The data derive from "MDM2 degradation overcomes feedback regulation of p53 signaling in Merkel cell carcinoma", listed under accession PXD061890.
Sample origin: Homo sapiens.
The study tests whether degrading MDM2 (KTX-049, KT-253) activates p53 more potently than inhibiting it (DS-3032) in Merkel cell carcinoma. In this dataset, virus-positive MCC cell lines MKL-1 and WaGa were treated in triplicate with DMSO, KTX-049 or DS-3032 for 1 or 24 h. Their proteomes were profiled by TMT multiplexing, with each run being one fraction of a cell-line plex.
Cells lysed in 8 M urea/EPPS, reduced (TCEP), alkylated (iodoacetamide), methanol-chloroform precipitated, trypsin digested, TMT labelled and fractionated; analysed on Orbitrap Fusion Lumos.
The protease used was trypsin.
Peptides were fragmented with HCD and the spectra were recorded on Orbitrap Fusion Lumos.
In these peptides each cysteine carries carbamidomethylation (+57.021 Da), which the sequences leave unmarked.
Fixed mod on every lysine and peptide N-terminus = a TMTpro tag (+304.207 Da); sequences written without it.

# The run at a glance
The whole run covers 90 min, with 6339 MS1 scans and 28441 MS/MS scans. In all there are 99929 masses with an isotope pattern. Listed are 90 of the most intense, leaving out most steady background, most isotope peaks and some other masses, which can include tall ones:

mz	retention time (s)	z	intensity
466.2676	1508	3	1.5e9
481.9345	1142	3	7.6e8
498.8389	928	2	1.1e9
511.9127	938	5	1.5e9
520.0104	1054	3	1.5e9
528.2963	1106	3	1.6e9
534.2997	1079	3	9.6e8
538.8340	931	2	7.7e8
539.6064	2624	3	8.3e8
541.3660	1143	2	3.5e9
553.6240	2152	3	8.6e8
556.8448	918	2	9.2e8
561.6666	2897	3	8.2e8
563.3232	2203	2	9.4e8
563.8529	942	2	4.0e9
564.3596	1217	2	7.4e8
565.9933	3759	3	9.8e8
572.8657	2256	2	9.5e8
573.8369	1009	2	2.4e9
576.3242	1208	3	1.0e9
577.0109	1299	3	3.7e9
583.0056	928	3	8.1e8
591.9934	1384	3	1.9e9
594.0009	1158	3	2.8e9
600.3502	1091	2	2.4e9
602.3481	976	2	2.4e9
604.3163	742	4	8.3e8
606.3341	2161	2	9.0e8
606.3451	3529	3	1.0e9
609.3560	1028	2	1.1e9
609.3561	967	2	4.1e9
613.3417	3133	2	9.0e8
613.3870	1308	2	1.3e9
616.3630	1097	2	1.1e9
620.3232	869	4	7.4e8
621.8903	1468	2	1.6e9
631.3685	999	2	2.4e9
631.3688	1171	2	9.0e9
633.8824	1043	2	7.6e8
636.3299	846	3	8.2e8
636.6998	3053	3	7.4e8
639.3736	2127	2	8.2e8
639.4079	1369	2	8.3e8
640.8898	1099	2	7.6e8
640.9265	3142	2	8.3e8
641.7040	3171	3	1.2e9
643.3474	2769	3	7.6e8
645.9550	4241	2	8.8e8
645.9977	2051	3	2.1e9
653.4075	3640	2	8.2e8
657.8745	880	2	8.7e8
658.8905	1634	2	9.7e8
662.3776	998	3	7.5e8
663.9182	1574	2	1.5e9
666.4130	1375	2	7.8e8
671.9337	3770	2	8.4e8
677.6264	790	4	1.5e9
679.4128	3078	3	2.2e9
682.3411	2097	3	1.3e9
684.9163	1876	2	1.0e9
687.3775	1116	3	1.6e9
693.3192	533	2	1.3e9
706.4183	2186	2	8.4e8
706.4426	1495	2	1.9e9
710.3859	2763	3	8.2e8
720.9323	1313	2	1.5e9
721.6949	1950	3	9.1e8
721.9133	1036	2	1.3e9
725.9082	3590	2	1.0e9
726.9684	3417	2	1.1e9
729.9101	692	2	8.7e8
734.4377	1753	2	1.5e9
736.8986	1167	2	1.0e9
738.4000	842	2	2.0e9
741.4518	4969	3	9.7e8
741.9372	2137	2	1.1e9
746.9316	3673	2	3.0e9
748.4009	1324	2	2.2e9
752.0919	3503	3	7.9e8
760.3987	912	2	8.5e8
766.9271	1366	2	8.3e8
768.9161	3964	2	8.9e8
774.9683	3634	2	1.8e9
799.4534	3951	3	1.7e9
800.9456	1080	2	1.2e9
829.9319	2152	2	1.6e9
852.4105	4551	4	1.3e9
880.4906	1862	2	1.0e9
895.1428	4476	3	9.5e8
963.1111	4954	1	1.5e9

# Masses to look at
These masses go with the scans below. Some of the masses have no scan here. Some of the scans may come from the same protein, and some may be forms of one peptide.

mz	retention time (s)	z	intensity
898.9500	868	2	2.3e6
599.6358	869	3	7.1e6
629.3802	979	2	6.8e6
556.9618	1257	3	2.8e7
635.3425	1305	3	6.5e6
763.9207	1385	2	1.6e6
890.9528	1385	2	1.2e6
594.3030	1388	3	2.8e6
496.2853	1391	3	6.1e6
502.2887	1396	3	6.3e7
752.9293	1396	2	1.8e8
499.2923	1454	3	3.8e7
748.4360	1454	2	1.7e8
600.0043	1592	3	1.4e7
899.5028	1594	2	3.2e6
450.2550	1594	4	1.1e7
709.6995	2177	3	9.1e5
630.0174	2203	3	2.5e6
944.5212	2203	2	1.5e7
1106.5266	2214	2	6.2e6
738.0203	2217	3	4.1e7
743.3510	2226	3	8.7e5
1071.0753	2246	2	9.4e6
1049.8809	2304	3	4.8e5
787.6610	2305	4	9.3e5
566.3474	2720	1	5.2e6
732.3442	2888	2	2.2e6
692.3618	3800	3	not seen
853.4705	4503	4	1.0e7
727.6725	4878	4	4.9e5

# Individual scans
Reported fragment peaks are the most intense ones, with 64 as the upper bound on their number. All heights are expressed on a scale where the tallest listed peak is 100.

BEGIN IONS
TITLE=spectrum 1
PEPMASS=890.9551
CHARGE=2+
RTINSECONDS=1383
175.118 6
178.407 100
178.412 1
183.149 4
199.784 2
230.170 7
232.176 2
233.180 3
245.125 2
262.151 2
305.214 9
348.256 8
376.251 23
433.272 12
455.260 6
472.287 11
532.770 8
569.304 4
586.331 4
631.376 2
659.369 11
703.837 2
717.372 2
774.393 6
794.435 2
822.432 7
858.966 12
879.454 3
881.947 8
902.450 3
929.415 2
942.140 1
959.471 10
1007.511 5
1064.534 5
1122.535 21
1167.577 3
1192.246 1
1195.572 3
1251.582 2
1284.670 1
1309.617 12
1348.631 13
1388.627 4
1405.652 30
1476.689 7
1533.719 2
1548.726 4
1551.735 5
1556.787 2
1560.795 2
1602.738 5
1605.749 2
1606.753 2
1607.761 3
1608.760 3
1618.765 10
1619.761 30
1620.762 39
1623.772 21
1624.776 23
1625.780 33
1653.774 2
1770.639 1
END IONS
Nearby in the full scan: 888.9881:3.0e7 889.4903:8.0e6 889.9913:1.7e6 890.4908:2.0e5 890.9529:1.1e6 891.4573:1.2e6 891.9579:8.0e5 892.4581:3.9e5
Peptide call: AGPEYGQGMNPISR, firm
Protein: Double-stranded RNA-binding protein Staufen homolog 2 (STAU2, Q9NUL3)
Peak assignments:
* 175.118 = y1
* 262.151 = y2
* 472.287 = y4
* 586.331 = y5
* 717.372 = y6
* 774.393 = y7
* 902.450 = y8
* 959.471 = y9
* 1122.535 = y10
* 1251.582 = y11
* 1348.631 = y12
* 1405.652 = y13
* 376.251 = b1
* 433.272 = b2
* 659.369 = b4
* 822.432 = b5
* 879.454 = b6
* 1007.511 = b7
* 1064.534 = b8
* 1195.572 = b9
* 1309.617 = b10
* 245.125 = y2-NH3
* 455.260 = y4-NH3
* 569.304 = y5-NH3
* 1388.627 = y13-NH3
* 348.256 = a1
* 631.376 = a4
* 794.435 = a5
* 1167.577 = a9
* 881.947 = precursor-H2O 2+
* 305.214 = whole tag

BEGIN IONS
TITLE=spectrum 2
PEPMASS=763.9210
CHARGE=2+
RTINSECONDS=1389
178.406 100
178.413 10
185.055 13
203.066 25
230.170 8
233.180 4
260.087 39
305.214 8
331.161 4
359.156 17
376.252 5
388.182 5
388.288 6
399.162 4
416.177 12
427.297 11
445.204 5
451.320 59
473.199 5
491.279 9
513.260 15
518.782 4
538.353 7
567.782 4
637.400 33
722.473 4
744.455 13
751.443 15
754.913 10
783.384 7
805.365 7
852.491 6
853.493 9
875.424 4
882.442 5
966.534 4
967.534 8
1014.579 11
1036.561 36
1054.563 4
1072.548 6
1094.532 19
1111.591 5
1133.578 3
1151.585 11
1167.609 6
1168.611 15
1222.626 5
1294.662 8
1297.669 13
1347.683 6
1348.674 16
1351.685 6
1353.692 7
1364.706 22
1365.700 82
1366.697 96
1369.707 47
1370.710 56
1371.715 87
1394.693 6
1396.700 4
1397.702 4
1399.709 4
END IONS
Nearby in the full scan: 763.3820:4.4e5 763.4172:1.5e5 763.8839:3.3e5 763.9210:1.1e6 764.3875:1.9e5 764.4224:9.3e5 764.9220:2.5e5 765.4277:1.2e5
Peptide call: ADYEIASK plus a sodium ion in place of a proton (+21.982 Da), site not determined, tentative
Protein: Putative RNA-binding protein Luc7-like 2 (LUC7L2, Q9Y383) (or a close relative), if the peptide is right
Peak assignments:
* 451.320 = y1
* 538.353 = y2
* 722.473 = y4
* 1036.561 = y6
* 518.782 = y6 2+
* 1151.585 = y7
* 376.252 = b1
* 491.279 = b2
* 805.365 = b4
* 1133.578 = y7-H2O
* 567.782 = y7-NH3 2+
* 754.913 = precursor-H2O 2+
* 305.214 = whole tag

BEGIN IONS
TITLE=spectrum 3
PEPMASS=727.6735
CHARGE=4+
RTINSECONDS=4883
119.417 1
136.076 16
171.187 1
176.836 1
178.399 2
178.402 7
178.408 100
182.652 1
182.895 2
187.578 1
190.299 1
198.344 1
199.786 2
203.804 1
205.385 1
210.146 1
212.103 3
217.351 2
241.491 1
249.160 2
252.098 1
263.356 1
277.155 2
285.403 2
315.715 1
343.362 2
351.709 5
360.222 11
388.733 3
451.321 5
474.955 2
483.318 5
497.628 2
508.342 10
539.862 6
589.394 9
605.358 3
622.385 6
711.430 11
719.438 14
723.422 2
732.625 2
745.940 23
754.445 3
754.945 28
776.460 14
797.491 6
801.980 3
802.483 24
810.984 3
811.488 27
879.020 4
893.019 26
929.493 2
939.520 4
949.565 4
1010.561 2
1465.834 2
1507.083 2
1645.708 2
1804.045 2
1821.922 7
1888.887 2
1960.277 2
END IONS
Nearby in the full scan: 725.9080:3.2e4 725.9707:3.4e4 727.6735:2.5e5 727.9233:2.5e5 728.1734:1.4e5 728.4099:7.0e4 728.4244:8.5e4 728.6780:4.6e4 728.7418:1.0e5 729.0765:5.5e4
Peptide call: KLDIVEDSIYIAYGPNGK, firm
Protein: RNA-binding protein 12 (RBM12, Q9NTZ6)
Peak assignments:
* 451.321 = y1
* 508.342 = y2
* 622.385 = y3
* 719.438 = y4
* 360.222 = y4 2+
* 776.460 = y5
* 388.733 = y5 2+
* 939.520 = y6
* 1010.561 = y7
* 483.318 = b3 2+
* 539.862 = b4 2+
* 589.394 = b5 2+
* 711.430 = b7 2+
* 754.945 = b8 2+
* 811.488 = b9 2+
* 893.019 = b10 2+
* 949.565 = b11 2+
* 605.358 = y3-NH3
* 351.709 = y4-NH3 2+
* 745.940 = b8-H2O 2+
* 802.483 = b9-H2O 2+
* 723.422 = precursor-NH3 4+
* 212.103 = internal PN
* 249.160 = internal IY-CO
* 277.155 = internal IY
* 136.076 = immonium Y

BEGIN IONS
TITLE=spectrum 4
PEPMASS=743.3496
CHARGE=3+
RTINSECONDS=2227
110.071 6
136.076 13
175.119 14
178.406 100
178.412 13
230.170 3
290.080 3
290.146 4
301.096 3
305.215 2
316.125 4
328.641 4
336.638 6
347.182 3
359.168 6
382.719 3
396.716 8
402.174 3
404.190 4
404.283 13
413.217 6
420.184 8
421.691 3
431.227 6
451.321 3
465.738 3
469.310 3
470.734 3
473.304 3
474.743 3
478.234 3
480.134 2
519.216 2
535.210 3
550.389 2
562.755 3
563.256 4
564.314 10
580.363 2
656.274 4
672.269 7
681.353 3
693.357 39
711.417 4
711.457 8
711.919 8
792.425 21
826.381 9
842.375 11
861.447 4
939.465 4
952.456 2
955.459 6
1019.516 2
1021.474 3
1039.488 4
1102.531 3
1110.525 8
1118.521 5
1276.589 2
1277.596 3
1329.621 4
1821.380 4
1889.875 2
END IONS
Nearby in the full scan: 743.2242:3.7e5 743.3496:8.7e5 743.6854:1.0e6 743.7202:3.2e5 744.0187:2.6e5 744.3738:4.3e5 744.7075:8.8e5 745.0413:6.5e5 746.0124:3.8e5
Peptide call: VCEVCSAYLGLH(ox)DNDR, tentative
Protein: Putative RNA-binding protein Luc7-like 2 (LUC7L2, Q9Y383) (or a close relative), if the peptide is right
Peak assignments:
* 175.119 = y1
* 290.146 = y2
* 404.190 = y3
* 519.216 = y4
* 672.269 = y5
* 336.638 = y5 2+
* 842.375 = y7
* 421.691 = y7 2+
* 955.459 = y8
* 478.234 = y8 2+
* 1118.521 = y9
* 1276.589 = y11
* 404.283 = b1
* 564.314 = b2
* 693.357 = b3
* 792.425 = b4
* 952.456 = b5
* 1039.488 = b6
* 1110.525 = b7
* 1021.474 = b6-H2O
* 290.080 = internal CE
* 110.071 = immonium H
* 136.076 = immonium Y
* 305.215 = whole tag
* 1277.596 = y11 iso1

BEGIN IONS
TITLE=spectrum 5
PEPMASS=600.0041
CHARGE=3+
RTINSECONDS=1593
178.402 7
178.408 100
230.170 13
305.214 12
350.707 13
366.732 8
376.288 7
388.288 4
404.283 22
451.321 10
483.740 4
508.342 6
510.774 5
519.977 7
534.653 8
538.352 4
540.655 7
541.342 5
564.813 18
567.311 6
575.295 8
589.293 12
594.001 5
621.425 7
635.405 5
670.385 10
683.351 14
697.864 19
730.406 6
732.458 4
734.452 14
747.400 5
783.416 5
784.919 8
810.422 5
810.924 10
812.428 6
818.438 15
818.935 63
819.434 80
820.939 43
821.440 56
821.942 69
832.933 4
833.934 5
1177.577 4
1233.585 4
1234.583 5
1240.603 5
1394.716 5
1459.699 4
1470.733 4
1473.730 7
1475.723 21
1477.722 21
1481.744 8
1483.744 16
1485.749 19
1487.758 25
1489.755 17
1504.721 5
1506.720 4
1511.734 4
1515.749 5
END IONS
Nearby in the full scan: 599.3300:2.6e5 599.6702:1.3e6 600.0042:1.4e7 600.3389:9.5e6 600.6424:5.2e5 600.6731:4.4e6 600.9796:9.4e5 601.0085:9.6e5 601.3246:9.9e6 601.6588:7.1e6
Peptide call: VHELNEEIGK + a sodium ion in place of a proton (+21.982 Da) (site open), good
Protein: Putative RNA-binding protein Luc7-like 2 (LUC7L2, Q9Y383) (or a close relative)
Peak assignments:
* 451.321 = y1
* 508.342 = y2
* 621.425 = y3
* 564.813 = y7 2+
* 1394.716 = y9
* 697.864 = y9 2+
* 404.283 = b1
* 541.342 = b2
* 670.385 = b3
* 1177.577 = b7
* 589.293 = b7 2+
* 732.458 = y4-H2O
* 366.732 = y4-H2O 2+
* 376.288 = a1
* 594.001 = precursor-H2O 3+
* 305.214 = whole tag

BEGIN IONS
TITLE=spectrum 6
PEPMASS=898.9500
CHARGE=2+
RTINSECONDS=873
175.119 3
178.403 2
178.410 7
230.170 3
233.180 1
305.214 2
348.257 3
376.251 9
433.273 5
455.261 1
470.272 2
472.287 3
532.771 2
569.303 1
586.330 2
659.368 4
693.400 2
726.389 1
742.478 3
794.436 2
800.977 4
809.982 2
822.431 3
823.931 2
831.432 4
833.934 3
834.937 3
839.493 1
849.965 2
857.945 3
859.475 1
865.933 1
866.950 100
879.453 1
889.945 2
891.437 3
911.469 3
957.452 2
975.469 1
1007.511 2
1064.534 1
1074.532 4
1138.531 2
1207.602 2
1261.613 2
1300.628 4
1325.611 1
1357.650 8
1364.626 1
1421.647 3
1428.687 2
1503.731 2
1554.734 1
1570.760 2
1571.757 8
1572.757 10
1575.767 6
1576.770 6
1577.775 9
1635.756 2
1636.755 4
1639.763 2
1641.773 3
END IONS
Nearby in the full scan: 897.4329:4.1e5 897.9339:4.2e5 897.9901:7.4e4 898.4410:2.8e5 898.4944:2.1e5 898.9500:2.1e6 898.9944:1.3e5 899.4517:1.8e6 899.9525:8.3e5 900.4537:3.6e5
Relative to scan 1, the neutral mass is about 15.99 Da heavier. Shared peaks include that scan's b4, b5, b6, b7, b8, y1, y4 and y5. Shifted by that mass: scan 1's b10 to 1325.611, y9 to 975.469, y10 to 1138.531, y12 to 1364.626, y13 to 1421.647.
Peptide call: AGPEYGQGM(ox)NPISR, firm
Protein: Double-stranded RNA-binding protein Staufen homolog 2 (STAU2, Q9NUL3)
Peak assignments:
* 175.119 = y1
* 472.287 = y4
* 586.330 = y5
* 975.469 = y9
* 1138.531 = y10
* 1364.626 = y12
* 1421.647 = y13
* 376.251 = b1
* 433.273 = b2
* 659.368 = b4
* 822.431 = b5
* 879.453 = b6
* 1007.511 = b7
* 1064.534 = b8
* 1325.611 = b10
* 455.261 = y4-NH3
* 569.303 = y5-NH3
* 726.389 = y7-CH4SO
* 911.469 = y9-CH4SO
* 957.452 = y9-H2O
* 1074.532 = y10-CH4SO
* 1300.628 = y12-CH4SO
* 1357.650 = y13-CH4SO
* 1261.613 = b10-CH4SO
* 348.257 = a1
* 794.436 = a5
* 866.950 = precursor-CH4SO 2+
* 889.945 = precursor-H2O 2+
* 305.214 = whole tag

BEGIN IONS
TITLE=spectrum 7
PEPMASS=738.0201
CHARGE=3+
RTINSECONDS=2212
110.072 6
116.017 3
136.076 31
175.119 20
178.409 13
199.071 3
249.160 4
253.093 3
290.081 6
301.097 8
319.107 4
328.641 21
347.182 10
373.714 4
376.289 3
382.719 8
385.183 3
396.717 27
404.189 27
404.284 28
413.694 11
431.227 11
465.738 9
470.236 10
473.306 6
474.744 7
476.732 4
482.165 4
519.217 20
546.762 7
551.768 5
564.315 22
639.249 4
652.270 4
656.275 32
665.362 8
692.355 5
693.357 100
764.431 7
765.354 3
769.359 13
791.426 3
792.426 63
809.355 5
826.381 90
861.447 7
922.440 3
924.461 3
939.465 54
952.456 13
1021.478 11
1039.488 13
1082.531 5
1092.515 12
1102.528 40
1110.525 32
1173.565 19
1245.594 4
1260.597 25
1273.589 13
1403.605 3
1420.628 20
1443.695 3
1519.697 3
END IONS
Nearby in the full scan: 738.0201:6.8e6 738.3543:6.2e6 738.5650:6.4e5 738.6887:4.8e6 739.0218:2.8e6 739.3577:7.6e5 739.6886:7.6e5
Peptide call: VCEVCSAYLGLHDNDR, firm
Protein: Putative RNA-binding protein Luc7-like 2 (LUC7L2, Q9Y383) (or a close relative)
Peak assignments:
* 175.119 = y1
* 404.189 = y3
* 519.217 = y4
* 656.275 = y5
* 328.641 = y5 2+
* 769.359 = y6
* 385.183 = y6 2+
* 826.381 = y7
* 413.694 = y7 2+
* 939.465 = y8
* 470.236 = y8 2+
* 1102.528 = y9
* 551.768 = y9 2+
* 1173.565 = y10
* 1260.597 = y11
* 1420.628 = y12
* 1519.697 = y13
* 404.284 = b1
* 564.315 = b2
* 693.357 = b3
* 792.426 = b4
* 952.456 = b5
* 1039.488 = b6
* 1110.525 = b7
* 1273.589 = b8
* 1443.695 = b10
* 639.249 = y5-NH3
* 809.355 = y7-NH3
* 922.440 = y8-NH3
* 1403.605 = y12-NH3
* 1021.478 = b6-H2O
* 1092.515 = b7-H2O
* 376.289 = a1
* 665.362 = a3
* 764.431 = a4
* 924.461 = a5
* 1082.531 = a7
* 1245.594 = a8
* 253.093 = internal HD
* 290.081 = internal CE
* 301.097 = internal CSA-H2O
* 319.107 = internal CSA
* 482.165 = internal HDND
* 110.072 = immonium H
* 136.076 = immonium Y

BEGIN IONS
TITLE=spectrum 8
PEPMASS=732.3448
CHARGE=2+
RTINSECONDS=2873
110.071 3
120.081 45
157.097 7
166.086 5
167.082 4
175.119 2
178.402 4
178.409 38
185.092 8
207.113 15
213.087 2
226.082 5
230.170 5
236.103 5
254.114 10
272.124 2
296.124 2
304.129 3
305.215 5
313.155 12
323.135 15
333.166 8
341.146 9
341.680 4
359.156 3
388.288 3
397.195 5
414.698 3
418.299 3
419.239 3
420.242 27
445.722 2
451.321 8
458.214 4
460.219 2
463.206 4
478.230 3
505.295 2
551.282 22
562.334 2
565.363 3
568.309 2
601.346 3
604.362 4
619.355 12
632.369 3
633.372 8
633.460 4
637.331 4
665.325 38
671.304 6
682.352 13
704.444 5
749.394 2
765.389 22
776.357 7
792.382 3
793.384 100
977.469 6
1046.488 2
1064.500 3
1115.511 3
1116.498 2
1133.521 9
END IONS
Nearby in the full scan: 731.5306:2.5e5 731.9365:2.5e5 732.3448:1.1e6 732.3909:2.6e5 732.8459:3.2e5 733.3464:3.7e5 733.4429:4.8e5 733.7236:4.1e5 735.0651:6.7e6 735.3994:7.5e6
Peptide call: DMNQPSSSFF, firm
Protein: Double-stranded RNA-binding protein Staufen homolog 2 (STAU2, Q9NUL3)
Peak assignments:
* 166.086 = y1
* 313.155 = y2
* 671.304 = y6
* 420.242 = b1
* 551.282 = b2
* 665.325 = b3
* 793.384 = b4
* 977.469 = b6
* 1064.500 = b7
* 776.357 = b4-NH3
* 1046.488 = b7-H2O
* 1133.521 = b8-H2O
* 637.331 = a3
* 765.389 = a4
* 157.097 = internal PS-CO
* 167.082 = internal PS-H2O
* 185.092 = internal PS
* 254.114 = internal PSS-H2O
* 272.124 = internal PSS
* 359.156 = internal PSSS
* 120.081 = immonium F
* 305.215 = whole tag

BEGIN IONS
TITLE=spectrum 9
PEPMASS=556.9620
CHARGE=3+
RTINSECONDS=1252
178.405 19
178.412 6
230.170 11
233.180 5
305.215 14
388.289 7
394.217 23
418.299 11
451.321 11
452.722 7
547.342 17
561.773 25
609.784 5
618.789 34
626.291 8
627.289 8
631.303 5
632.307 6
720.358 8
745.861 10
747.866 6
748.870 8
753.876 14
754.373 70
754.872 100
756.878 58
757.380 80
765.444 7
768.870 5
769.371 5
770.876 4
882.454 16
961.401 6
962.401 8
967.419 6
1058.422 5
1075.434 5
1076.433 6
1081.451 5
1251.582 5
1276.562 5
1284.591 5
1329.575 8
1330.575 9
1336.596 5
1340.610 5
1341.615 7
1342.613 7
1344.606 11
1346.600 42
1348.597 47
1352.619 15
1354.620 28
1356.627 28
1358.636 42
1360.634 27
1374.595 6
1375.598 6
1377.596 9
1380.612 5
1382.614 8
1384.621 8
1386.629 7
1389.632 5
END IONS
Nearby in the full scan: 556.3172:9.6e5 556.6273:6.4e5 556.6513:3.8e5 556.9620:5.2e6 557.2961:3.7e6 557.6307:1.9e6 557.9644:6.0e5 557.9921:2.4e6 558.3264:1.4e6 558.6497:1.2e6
Peptide call: LEYGDNAEK with a sodium ion in place of a proton (+21.982 Da) (unlocalised), speculative
Protein: RNA transcription, translation and transport factor protein (RTRAF, Q9Y224), if the peptide is right
Peak assignments:
* 451.321 = y1
* 765.444 = y4
* 561.773 = y7 2+
* 1251.582 = y8
* 626.291 = y8 2+
* 418.299 = b1
* 547.342 = b2
* 305.215 = whole tag

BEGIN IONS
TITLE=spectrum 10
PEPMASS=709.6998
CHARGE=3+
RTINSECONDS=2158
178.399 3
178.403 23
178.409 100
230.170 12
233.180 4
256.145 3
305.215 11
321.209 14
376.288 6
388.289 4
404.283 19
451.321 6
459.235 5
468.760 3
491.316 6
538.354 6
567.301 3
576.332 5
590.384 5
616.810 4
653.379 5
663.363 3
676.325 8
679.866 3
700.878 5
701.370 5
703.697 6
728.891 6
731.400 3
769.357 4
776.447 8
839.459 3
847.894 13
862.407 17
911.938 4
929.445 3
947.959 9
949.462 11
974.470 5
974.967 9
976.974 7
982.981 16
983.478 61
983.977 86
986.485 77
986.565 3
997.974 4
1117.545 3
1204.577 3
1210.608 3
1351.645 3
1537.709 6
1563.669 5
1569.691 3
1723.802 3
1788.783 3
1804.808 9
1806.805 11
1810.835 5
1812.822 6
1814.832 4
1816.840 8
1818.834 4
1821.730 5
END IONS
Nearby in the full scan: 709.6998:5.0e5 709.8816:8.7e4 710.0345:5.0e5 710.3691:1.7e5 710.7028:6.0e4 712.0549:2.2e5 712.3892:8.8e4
Peptide call: unassigned

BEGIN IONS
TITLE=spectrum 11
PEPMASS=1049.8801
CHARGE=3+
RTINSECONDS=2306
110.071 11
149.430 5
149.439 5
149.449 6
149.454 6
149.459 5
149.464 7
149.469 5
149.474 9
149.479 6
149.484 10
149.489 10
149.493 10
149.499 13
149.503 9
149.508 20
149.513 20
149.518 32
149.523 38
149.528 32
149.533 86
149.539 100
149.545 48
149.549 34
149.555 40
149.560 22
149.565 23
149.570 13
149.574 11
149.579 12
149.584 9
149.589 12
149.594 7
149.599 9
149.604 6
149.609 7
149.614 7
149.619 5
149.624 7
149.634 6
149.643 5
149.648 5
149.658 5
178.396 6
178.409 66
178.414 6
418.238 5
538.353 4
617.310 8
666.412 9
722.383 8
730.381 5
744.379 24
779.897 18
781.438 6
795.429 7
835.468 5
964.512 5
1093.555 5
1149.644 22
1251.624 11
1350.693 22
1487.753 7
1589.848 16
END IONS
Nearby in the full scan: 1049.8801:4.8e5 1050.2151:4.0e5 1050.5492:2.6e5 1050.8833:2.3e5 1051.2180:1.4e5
Peptide call: ASMQLEETGVHAPGASQPSALDQSK, firm
Protein: Ankyrin repeat and SAM domain-containing protein 1A (ANKS1A, Q92625)
Peak assignments:
* 538.353 = y2
* 666.412 = y3
* 781.438 = y4
* 1149.644 = y8
* 1589.848 = y13
* 795.429 = y13 2+
* 722.383 = b4
* 835.468 = b5
* 964.512 = b6
* 1093.555 = b7
* 1251.624 = b9
* 1350.693 = b10
* 1487.753 = b11
* 744.379 = b11 2+
* 779.897 = b12 2+
* 110.071 = immonium H

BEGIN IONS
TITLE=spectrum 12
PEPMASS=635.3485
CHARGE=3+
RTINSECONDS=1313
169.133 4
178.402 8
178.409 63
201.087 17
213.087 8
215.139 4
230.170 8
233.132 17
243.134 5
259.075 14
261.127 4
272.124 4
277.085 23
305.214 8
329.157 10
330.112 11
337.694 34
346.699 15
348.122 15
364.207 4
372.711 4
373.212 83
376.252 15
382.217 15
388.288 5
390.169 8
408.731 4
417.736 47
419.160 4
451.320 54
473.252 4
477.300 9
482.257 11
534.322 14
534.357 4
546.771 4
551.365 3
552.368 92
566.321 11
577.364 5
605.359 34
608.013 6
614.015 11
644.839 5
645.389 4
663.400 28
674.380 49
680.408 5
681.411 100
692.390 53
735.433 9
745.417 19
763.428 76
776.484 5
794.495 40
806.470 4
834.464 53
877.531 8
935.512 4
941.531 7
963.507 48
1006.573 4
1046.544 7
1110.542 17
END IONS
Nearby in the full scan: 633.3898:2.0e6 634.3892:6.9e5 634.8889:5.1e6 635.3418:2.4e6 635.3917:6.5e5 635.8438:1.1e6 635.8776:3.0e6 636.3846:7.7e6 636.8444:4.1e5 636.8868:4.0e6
Peptide call: ATGASAAEM(ox)IETK, firm
Protein: Ankyrin repeat and SAM domain-containing protein 1A (ANKS1A, Q92625)
Peak assignments:
* 451.320 = y1
* 552.368 = y2
* 681.411 = y3
* 794.495 = y4
* 941.531 = y5
* 376.252 = b1
* 477.300 = b2
* 534.322 = b3
* 605.359 = b4
* 692.390 = b5
* 763.428 = b6
* 834.464 = b7
* 963.507 = b8
* 1110.542 = b9
* 534.357 = y2-H2O
* 663.400 = y3-H2O
* 776.484 = y4-H2O
* 877.531 = y5-CH4SO
* 1006.573 = y6-CH4SO
* 674.380 = b5-H2O
* 745.417 = b6-H2O
* 1046.544 = b9-CH4SO
* 577.364 = a4
* 735.433 = a6
* 806.470 = a7
* 935.512 = a8
* 614.015 = precursor-CH4SO 3+
* 201.087 = internal AE
* 215.139 = internal IE-CO
* 233.132 = internal M(ox)I-CO
* 243.134 = internal IE
* 259.075 = internal EM(ox)-H2O
* 261.127 = internal M(ox)I
* 272.124 = internal AAE
* 277.085 = internal EM(ox)
* 330.112 = internal AEM(ox)-H2O
* 348.122 = internal AEM(ox)
* 390.169 = internal EM(ox)I
* 419.160 = internal AAEM(ox)
* 305.214 = whole tag

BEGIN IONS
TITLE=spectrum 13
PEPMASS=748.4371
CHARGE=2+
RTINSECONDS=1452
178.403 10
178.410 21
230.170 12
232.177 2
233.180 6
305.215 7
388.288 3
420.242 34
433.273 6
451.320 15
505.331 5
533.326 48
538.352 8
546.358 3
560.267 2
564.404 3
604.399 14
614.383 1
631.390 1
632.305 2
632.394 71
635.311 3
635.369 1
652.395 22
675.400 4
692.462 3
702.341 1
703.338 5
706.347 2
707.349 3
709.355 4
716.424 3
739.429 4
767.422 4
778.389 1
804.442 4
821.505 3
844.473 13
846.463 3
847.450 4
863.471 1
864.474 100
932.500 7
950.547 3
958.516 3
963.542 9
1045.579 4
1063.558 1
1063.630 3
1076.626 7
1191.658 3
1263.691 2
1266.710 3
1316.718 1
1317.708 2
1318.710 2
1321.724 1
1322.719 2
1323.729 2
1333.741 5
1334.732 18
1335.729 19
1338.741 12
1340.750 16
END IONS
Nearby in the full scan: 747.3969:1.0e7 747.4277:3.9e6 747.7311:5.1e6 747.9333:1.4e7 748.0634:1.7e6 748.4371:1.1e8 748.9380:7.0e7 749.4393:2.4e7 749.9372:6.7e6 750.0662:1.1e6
Peptide call: DLVPDNSK, firm
Protein: RNA transcription, translation and transport factor protein (RTRAF, Q9Y224)
Peak assignments:
* 451.320 = y1
* 538.352 = y2
* 652.395 = y3
* 767.422 = y4
* 864.474 = y5
* 963.542 = y6
* 1076.626 = y7
* 420.242 = b1
* 533.326 = b2
* 632.394 = b3
* 844.473 = b5
* 958.516 = b6
* 635.369 = y3-NH3
* 846.463 = y5-H2O
* 847.450 = y5-NH3
* 614.383 = b3-H2O
* 505.331 = a2
* 604.399 = a3
* 739.429 = precursor-H2O 2+
* 305.215 = whole tag

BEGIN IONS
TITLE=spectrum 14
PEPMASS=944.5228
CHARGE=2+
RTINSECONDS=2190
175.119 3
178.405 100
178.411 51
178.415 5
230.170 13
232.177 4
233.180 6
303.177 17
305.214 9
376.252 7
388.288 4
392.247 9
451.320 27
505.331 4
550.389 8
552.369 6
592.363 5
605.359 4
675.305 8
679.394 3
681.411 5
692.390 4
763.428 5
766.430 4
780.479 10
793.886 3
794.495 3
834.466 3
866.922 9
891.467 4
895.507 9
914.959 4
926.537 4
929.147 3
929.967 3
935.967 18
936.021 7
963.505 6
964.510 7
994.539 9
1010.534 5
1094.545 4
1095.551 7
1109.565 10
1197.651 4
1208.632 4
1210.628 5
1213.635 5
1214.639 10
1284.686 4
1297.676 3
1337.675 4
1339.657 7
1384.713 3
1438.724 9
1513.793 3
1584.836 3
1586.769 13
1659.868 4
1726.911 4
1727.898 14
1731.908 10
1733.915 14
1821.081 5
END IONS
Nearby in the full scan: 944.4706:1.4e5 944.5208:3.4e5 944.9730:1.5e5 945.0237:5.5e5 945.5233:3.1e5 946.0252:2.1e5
Against scan 12, the neutral mass is about 15.99 Da lighter. The peaks in common include scan 12's b5, b6, b7, b8, y1, y2, y3 and y4. Moved by the same mass: scan 12's b9 to 1094.545.
Peptide call: ATGASAAEMIETK, good
Protein: Ankyrin repeat and SAM domain-containing protein 1A (ANKS1A, Q92625)
Peak assignments:
* 451.320 = y1
* 552.369 = y2
* 681.411 = y3
* 794.495 = y4
* 376.252 = b1
* 605.359 = b4
* 692.390 = b5
* 763.428 = b6
* 834.466 = b7
* 963.505 = b8
* 1094.545 = b9
* 305.214 = whole tag
* 964.510 = b8 iso1

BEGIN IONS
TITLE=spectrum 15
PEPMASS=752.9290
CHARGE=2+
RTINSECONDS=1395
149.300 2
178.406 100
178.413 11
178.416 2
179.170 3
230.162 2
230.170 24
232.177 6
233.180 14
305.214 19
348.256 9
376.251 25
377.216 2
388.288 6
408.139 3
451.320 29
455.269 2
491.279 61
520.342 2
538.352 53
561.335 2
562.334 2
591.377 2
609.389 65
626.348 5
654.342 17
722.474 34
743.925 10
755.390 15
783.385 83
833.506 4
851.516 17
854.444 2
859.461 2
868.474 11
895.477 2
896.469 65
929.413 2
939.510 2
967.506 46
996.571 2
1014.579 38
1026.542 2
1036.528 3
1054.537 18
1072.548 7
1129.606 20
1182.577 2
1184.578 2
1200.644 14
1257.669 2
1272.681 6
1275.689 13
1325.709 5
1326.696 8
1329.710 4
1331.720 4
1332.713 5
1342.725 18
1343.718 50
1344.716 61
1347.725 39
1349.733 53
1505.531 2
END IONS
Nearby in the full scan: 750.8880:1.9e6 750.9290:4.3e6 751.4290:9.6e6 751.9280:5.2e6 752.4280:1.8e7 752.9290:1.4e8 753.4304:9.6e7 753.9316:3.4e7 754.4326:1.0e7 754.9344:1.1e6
Peptide call: ADYEIASK, firm
Protein: Putative RNA-binding protein Luc7-like 2 (LUC7L2, Q9Y383) (or a close relative)
Peak assignments:
* 451.320 = y1
* 538.352 = y2
* 609.389 = y3
* 722.474 = y4
* 851.516 = y5
* 1014.579 = y6
* 1129.606 = y7
* 376.251 = b1
* 491.279 = b2
* 654.342 = b3
* 783.385 = b4
* 896.469 = b5
* 967.506 = b6
* 1054.537 = b7
* 520.342 = y2-H2O
* 591.377 = y3-H2O
* 833.506 = y5-H2O
* 996.571 = y6-H2O
* 1036.528 = b7-H2O
* 348.256 = a1
* 626.348 = a3
* 755.390 = a4
* 868.474 = a5
* 939.510 = a6
* 1026.542 = a7
* 743.925 = precursor-H2O 2+
* 408.139 = internal DYE
* 305.214 = whole tag

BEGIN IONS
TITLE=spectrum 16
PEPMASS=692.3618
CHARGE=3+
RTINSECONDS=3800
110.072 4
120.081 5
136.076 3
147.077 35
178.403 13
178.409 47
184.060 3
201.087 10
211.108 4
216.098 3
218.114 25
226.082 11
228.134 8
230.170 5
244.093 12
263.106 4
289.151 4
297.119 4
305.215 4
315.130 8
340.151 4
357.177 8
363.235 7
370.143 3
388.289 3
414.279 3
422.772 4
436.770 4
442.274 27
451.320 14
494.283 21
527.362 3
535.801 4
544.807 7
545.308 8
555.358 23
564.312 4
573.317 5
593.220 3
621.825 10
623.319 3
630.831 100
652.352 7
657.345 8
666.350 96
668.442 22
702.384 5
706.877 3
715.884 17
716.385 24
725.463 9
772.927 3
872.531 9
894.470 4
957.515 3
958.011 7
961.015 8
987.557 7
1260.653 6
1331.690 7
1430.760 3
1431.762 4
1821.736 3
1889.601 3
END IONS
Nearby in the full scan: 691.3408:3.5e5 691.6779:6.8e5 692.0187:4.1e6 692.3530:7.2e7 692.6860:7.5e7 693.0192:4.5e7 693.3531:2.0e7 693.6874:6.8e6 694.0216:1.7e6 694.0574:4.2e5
Peptide call: HILGFDTGDAVLNEAAQ, firm
Protein: RNA transcription, translation and transport factor protein (RTRAF, Q9Y224)
Peak assignments:
* 147.077 = y1
* 218.114 = y2
* 289.151 = y3
* 442.274 = b1
* 555.358 = b2
* 668.442 = b3
* 725.463 = b4
* 363.235 = b4 2+
* 872.531 = b5
* 436.770 = b5 2+
* 987.557 = b6
* 494.283 = b6 2+
* 544.807 = b7 2+
* 573.317 = b8 2+
* 1260.653 = b9
* 630.831 = b9 2+
* 1331.690 = b10
* 666.350 = b10 2+
* 1430.760 = b11
* 715.884 = b11 2+
* 201.087 = y2-NH3
* 535.801 = b7-H2O 2+
* 564.312 = b8-H2O 2+
* 621.825 = b9-H2O 2+
* 657.345 = b10-H2O 2+
* 706.877 = b11-H2O 2+
* 414.279 = a1
* 527.362 = a2
* 216.098 = internal NE-CO
* 226.082 = internal NE-H2O
* 228.134 = internal LN
* 244.093 = internal NE
* 297.119 = internal NEA-H2O
* 315.130 = internal NEA
* 357.177 = internal LNE
* 110.072 = immonium H
* 120.081 = immonium F
* 305.215 = whole tag
* 545.308 = b7 2+ iso1
* 716.385 = b11 2+ iso1
* 1431.762 = b11 iso1

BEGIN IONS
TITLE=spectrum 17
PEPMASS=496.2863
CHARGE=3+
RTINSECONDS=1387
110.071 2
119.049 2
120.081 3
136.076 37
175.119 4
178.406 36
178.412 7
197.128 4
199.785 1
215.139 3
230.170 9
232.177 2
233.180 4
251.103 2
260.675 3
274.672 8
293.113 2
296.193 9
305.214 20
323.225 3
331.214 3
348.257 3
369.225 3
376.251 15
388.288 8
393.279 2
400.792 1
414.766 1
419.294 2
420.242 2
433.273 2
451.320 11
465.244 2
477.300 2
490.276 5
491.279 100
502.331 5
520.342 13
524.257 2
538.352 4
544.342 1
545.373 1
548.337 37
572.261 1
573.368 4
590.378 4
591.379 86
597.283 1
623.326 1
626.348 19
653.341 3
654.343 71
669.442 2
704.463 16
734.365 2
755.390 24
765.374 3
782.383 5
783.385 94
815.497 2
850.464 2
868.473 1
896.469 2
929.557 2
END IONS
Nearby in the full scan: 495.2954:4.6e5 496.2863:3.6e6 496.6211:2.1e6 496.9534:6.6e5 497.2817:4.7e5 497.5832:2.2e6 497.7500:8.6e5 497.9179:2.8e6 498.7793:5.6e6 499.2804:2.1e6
Compared with scan 15, the neutral mass is about 18.01 Da lighter. The peaks in common include that scan's b1, b2, b3, b4, b5 and y1. Moved by the same mass: scan 15's y2 to 520.342, y3 to 591.379, y4 to 704.463.
Peptide call: ADYEIAS(-h2o)K, good
Protein: Putative RNA-binding protein Luc7-like 2 (LUC7L2, Q9Y383) (or a close relative)
Peak assignments:
* 451.320 = y1
* 520.342 = y2
* 260.675 = y2 2+
* 591.379 = y3
* 296.193 = y3 2+
* 704.463 = y4
* 376.251 = b1
* 491.279 = b2
* 654.343 = b3
* 783.385 = b4
* 896.469 = b5
* 502.331 = y2-H2O
* 573.368 = y3-H2O
* 815.497 = y5-H2O
* 765.374 = b4-H2O
* 348.257 = a1
* 626.348 = a3
* 755.390 = a4
* 868.473 = a5
* 293.113 = internal YE
* 136.076 = immonium Y
* 305.214 = whole tag

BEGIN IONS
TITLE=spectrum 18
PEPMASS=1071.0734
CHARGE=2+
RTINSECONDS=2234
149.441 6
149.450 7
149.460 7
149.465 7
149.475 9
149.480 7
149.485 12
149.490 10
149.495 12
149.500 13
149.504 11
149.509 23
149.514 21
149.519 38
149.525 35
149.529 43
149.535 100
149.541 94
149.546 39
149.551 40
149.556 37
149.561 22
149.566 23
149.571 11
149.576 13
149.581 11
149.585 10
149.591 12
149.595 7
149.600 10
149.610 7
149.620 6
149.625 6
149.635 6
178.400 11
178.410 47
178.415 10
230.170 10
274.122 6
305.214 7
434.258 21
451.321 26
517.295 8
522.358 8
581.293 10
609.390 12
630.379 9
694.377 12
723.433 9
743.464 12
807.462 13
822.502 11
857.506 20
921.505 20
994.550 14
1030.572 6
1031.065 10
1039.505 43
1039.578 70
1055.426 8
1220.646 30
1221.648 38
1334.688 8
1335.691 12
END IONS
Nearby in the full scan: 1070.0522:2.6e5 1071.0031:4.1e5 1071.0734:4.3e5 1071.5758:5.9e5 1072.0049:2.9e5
Peptide call: EM(ox)ILNPEGDVNSAK, firm
Protein: RNA-binding protein 12 (RBM12, Q9NTZ6)
Peak assignments:
* 451.321 = y1
* 522.358 = y2
* 609.390 = y3
* 723.433 = y4
* 822.502 = y5
* 994.550 = y7
* 1220.646 = y9
* 1334.688 = y10
* 434.258 = b1
* 581.293 = b2
* 694.377 = b3
* 807.462 = b4
* 921.505 = b5
* 517.295 = b2-CH4SO
* 630.379 = b3-CH4SO
* 743.464 = b4-CH4SO
* 857.506 = b5-CH4SO
* 305.214 = whole tag
* 1221.648 = y9 iso1
* 1335.691 = y10 iso1

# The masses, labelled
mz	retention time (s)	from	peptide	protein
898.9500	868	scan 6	AGPEYGQGM(ox)NPISR	STAU2
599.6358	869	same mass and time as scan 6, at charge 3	AGPEYGQGM(ox)NPISR	STAU2
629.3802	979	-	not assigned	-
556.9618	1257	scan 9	LEYGDNAEK with a sodium ion in place of a proton (+21.982 Da) (unlocalised) (only a guess)	RTRAF, if the peptide is right
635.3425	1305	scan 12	ATGASAAEM(ox)IETK	ANKS1A
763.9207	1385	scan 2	ADYEIASK plus a sodium ion in place of a proton (+21.982 Da), site not determined (only a guess)	LUC7L2 (or a close relative), if the peptide is right
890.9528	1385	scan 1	AGPEYGQGMNPISR	STAU2
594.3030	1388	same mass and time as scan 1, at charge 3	AGPEYGQGMNPISR	STAU2
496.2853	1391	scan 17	ADYEIAS(-h2o)K	LUC7L2 (or a close relative)
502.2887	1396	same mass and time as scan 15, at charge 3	ADYEIASK	LUC7L2 (or a close relative)
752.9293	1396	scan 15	ADYEIASK	LUC7L2 (or a close relative)
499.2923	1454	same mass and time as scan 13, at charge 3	DLVPDNSK	RTRAF
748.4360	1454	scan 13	DLVPDNSK	RTRAF
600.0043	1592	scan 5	VHELNEEIGK and a sodium ion in place of a proton (+21.982 Da), position not fixed by the fragments	LUC7L2 (or a close relative)
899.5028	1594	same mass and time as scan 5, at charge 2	VHELNEEIGK + a sodium ion in place of a proton (+21.982 Da) (site open)	LUC7L2 (or a close relative)
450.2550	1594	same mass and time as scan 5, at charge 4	VHELNEEIGK with a sodium ion in place of a proton (+21.982 Da) (unlocalised)	LUC7L2 (or a close relative)
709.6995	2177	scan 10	not assigned	-
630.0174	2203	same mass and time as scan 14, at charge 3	ATGASAAEMIETK	ANKS1A
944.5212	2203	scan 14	ATGASAAEMIETK	ANKS1A
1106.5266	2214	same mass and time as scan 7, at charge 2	VCEVCSAYLGLHDNDR	LUC7L2 (or a close relative)
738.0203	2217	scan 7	VCEVCSAYLGLHDNDR	LUC7L2 (or a close relative)
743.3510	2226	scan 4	VCEVCSAYLGLH(ox)DNDR (uncertain)	LUC7L2 (or a close relative), if the peptide is right
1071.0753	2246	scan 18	EM(ox)ILNPEGDVNSAK	RBM12
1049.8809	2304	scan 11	ASMQLEETGVHAPGASQPSALDQSK	ANKS1A
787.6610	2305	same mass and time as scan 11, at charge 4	ASMQLEETGVHAPGASQPSALDQSK	ANKS1A
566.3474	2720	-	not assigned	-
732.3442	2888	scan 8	DMNQPSSSFF	STAU2
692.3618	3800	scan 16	HILGFDTGDAVLNEAAQ	RTRAF
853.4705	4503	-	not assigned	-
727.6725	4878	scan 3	KLDIVEDSIYIAYGPNGK	RBM12

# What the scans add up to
- Scans 1, 6 and 8: 2 peptides of Double-stranded RNA-binding protein Staufen homolog 2 (STAU2, Q9NUL3). These scans cover residues 298-311 and 443-452 of its 570 residues.
- Scans 3 and 18: 2 peptides of RNA-binding protein 12 (RBM12, Q9NTZ6). These scans cover residues 452-469 and 530-543 of its 932 residues.
- Scans 5, 7, 15 and 17: 3 peptides of Putative RNA-binding protein Luc7-like 2 (LUC7L2, Q9Y383). These scans cover residues 69-76, 126-135 and 189-204 of its 392 residues. Each could also come from a close relative. Scans 2 and 4 may belong here too.
- Scans 11, 12 and 14: 2 peptides of Ankyrin repeat and SAM domain-containing protein 1A (ANKS1A, Q92625). These scans cover residues 540-564 and 1073-1085 of its 1134 residues.
- Scans 13 and 16: 2 peptides of RNA transcription, translation and transport factor protein (RTRAF, Q9Y224). These scans cover residues 101-108 and 186-202 of its 244 residues. Scan 9 may belong here too.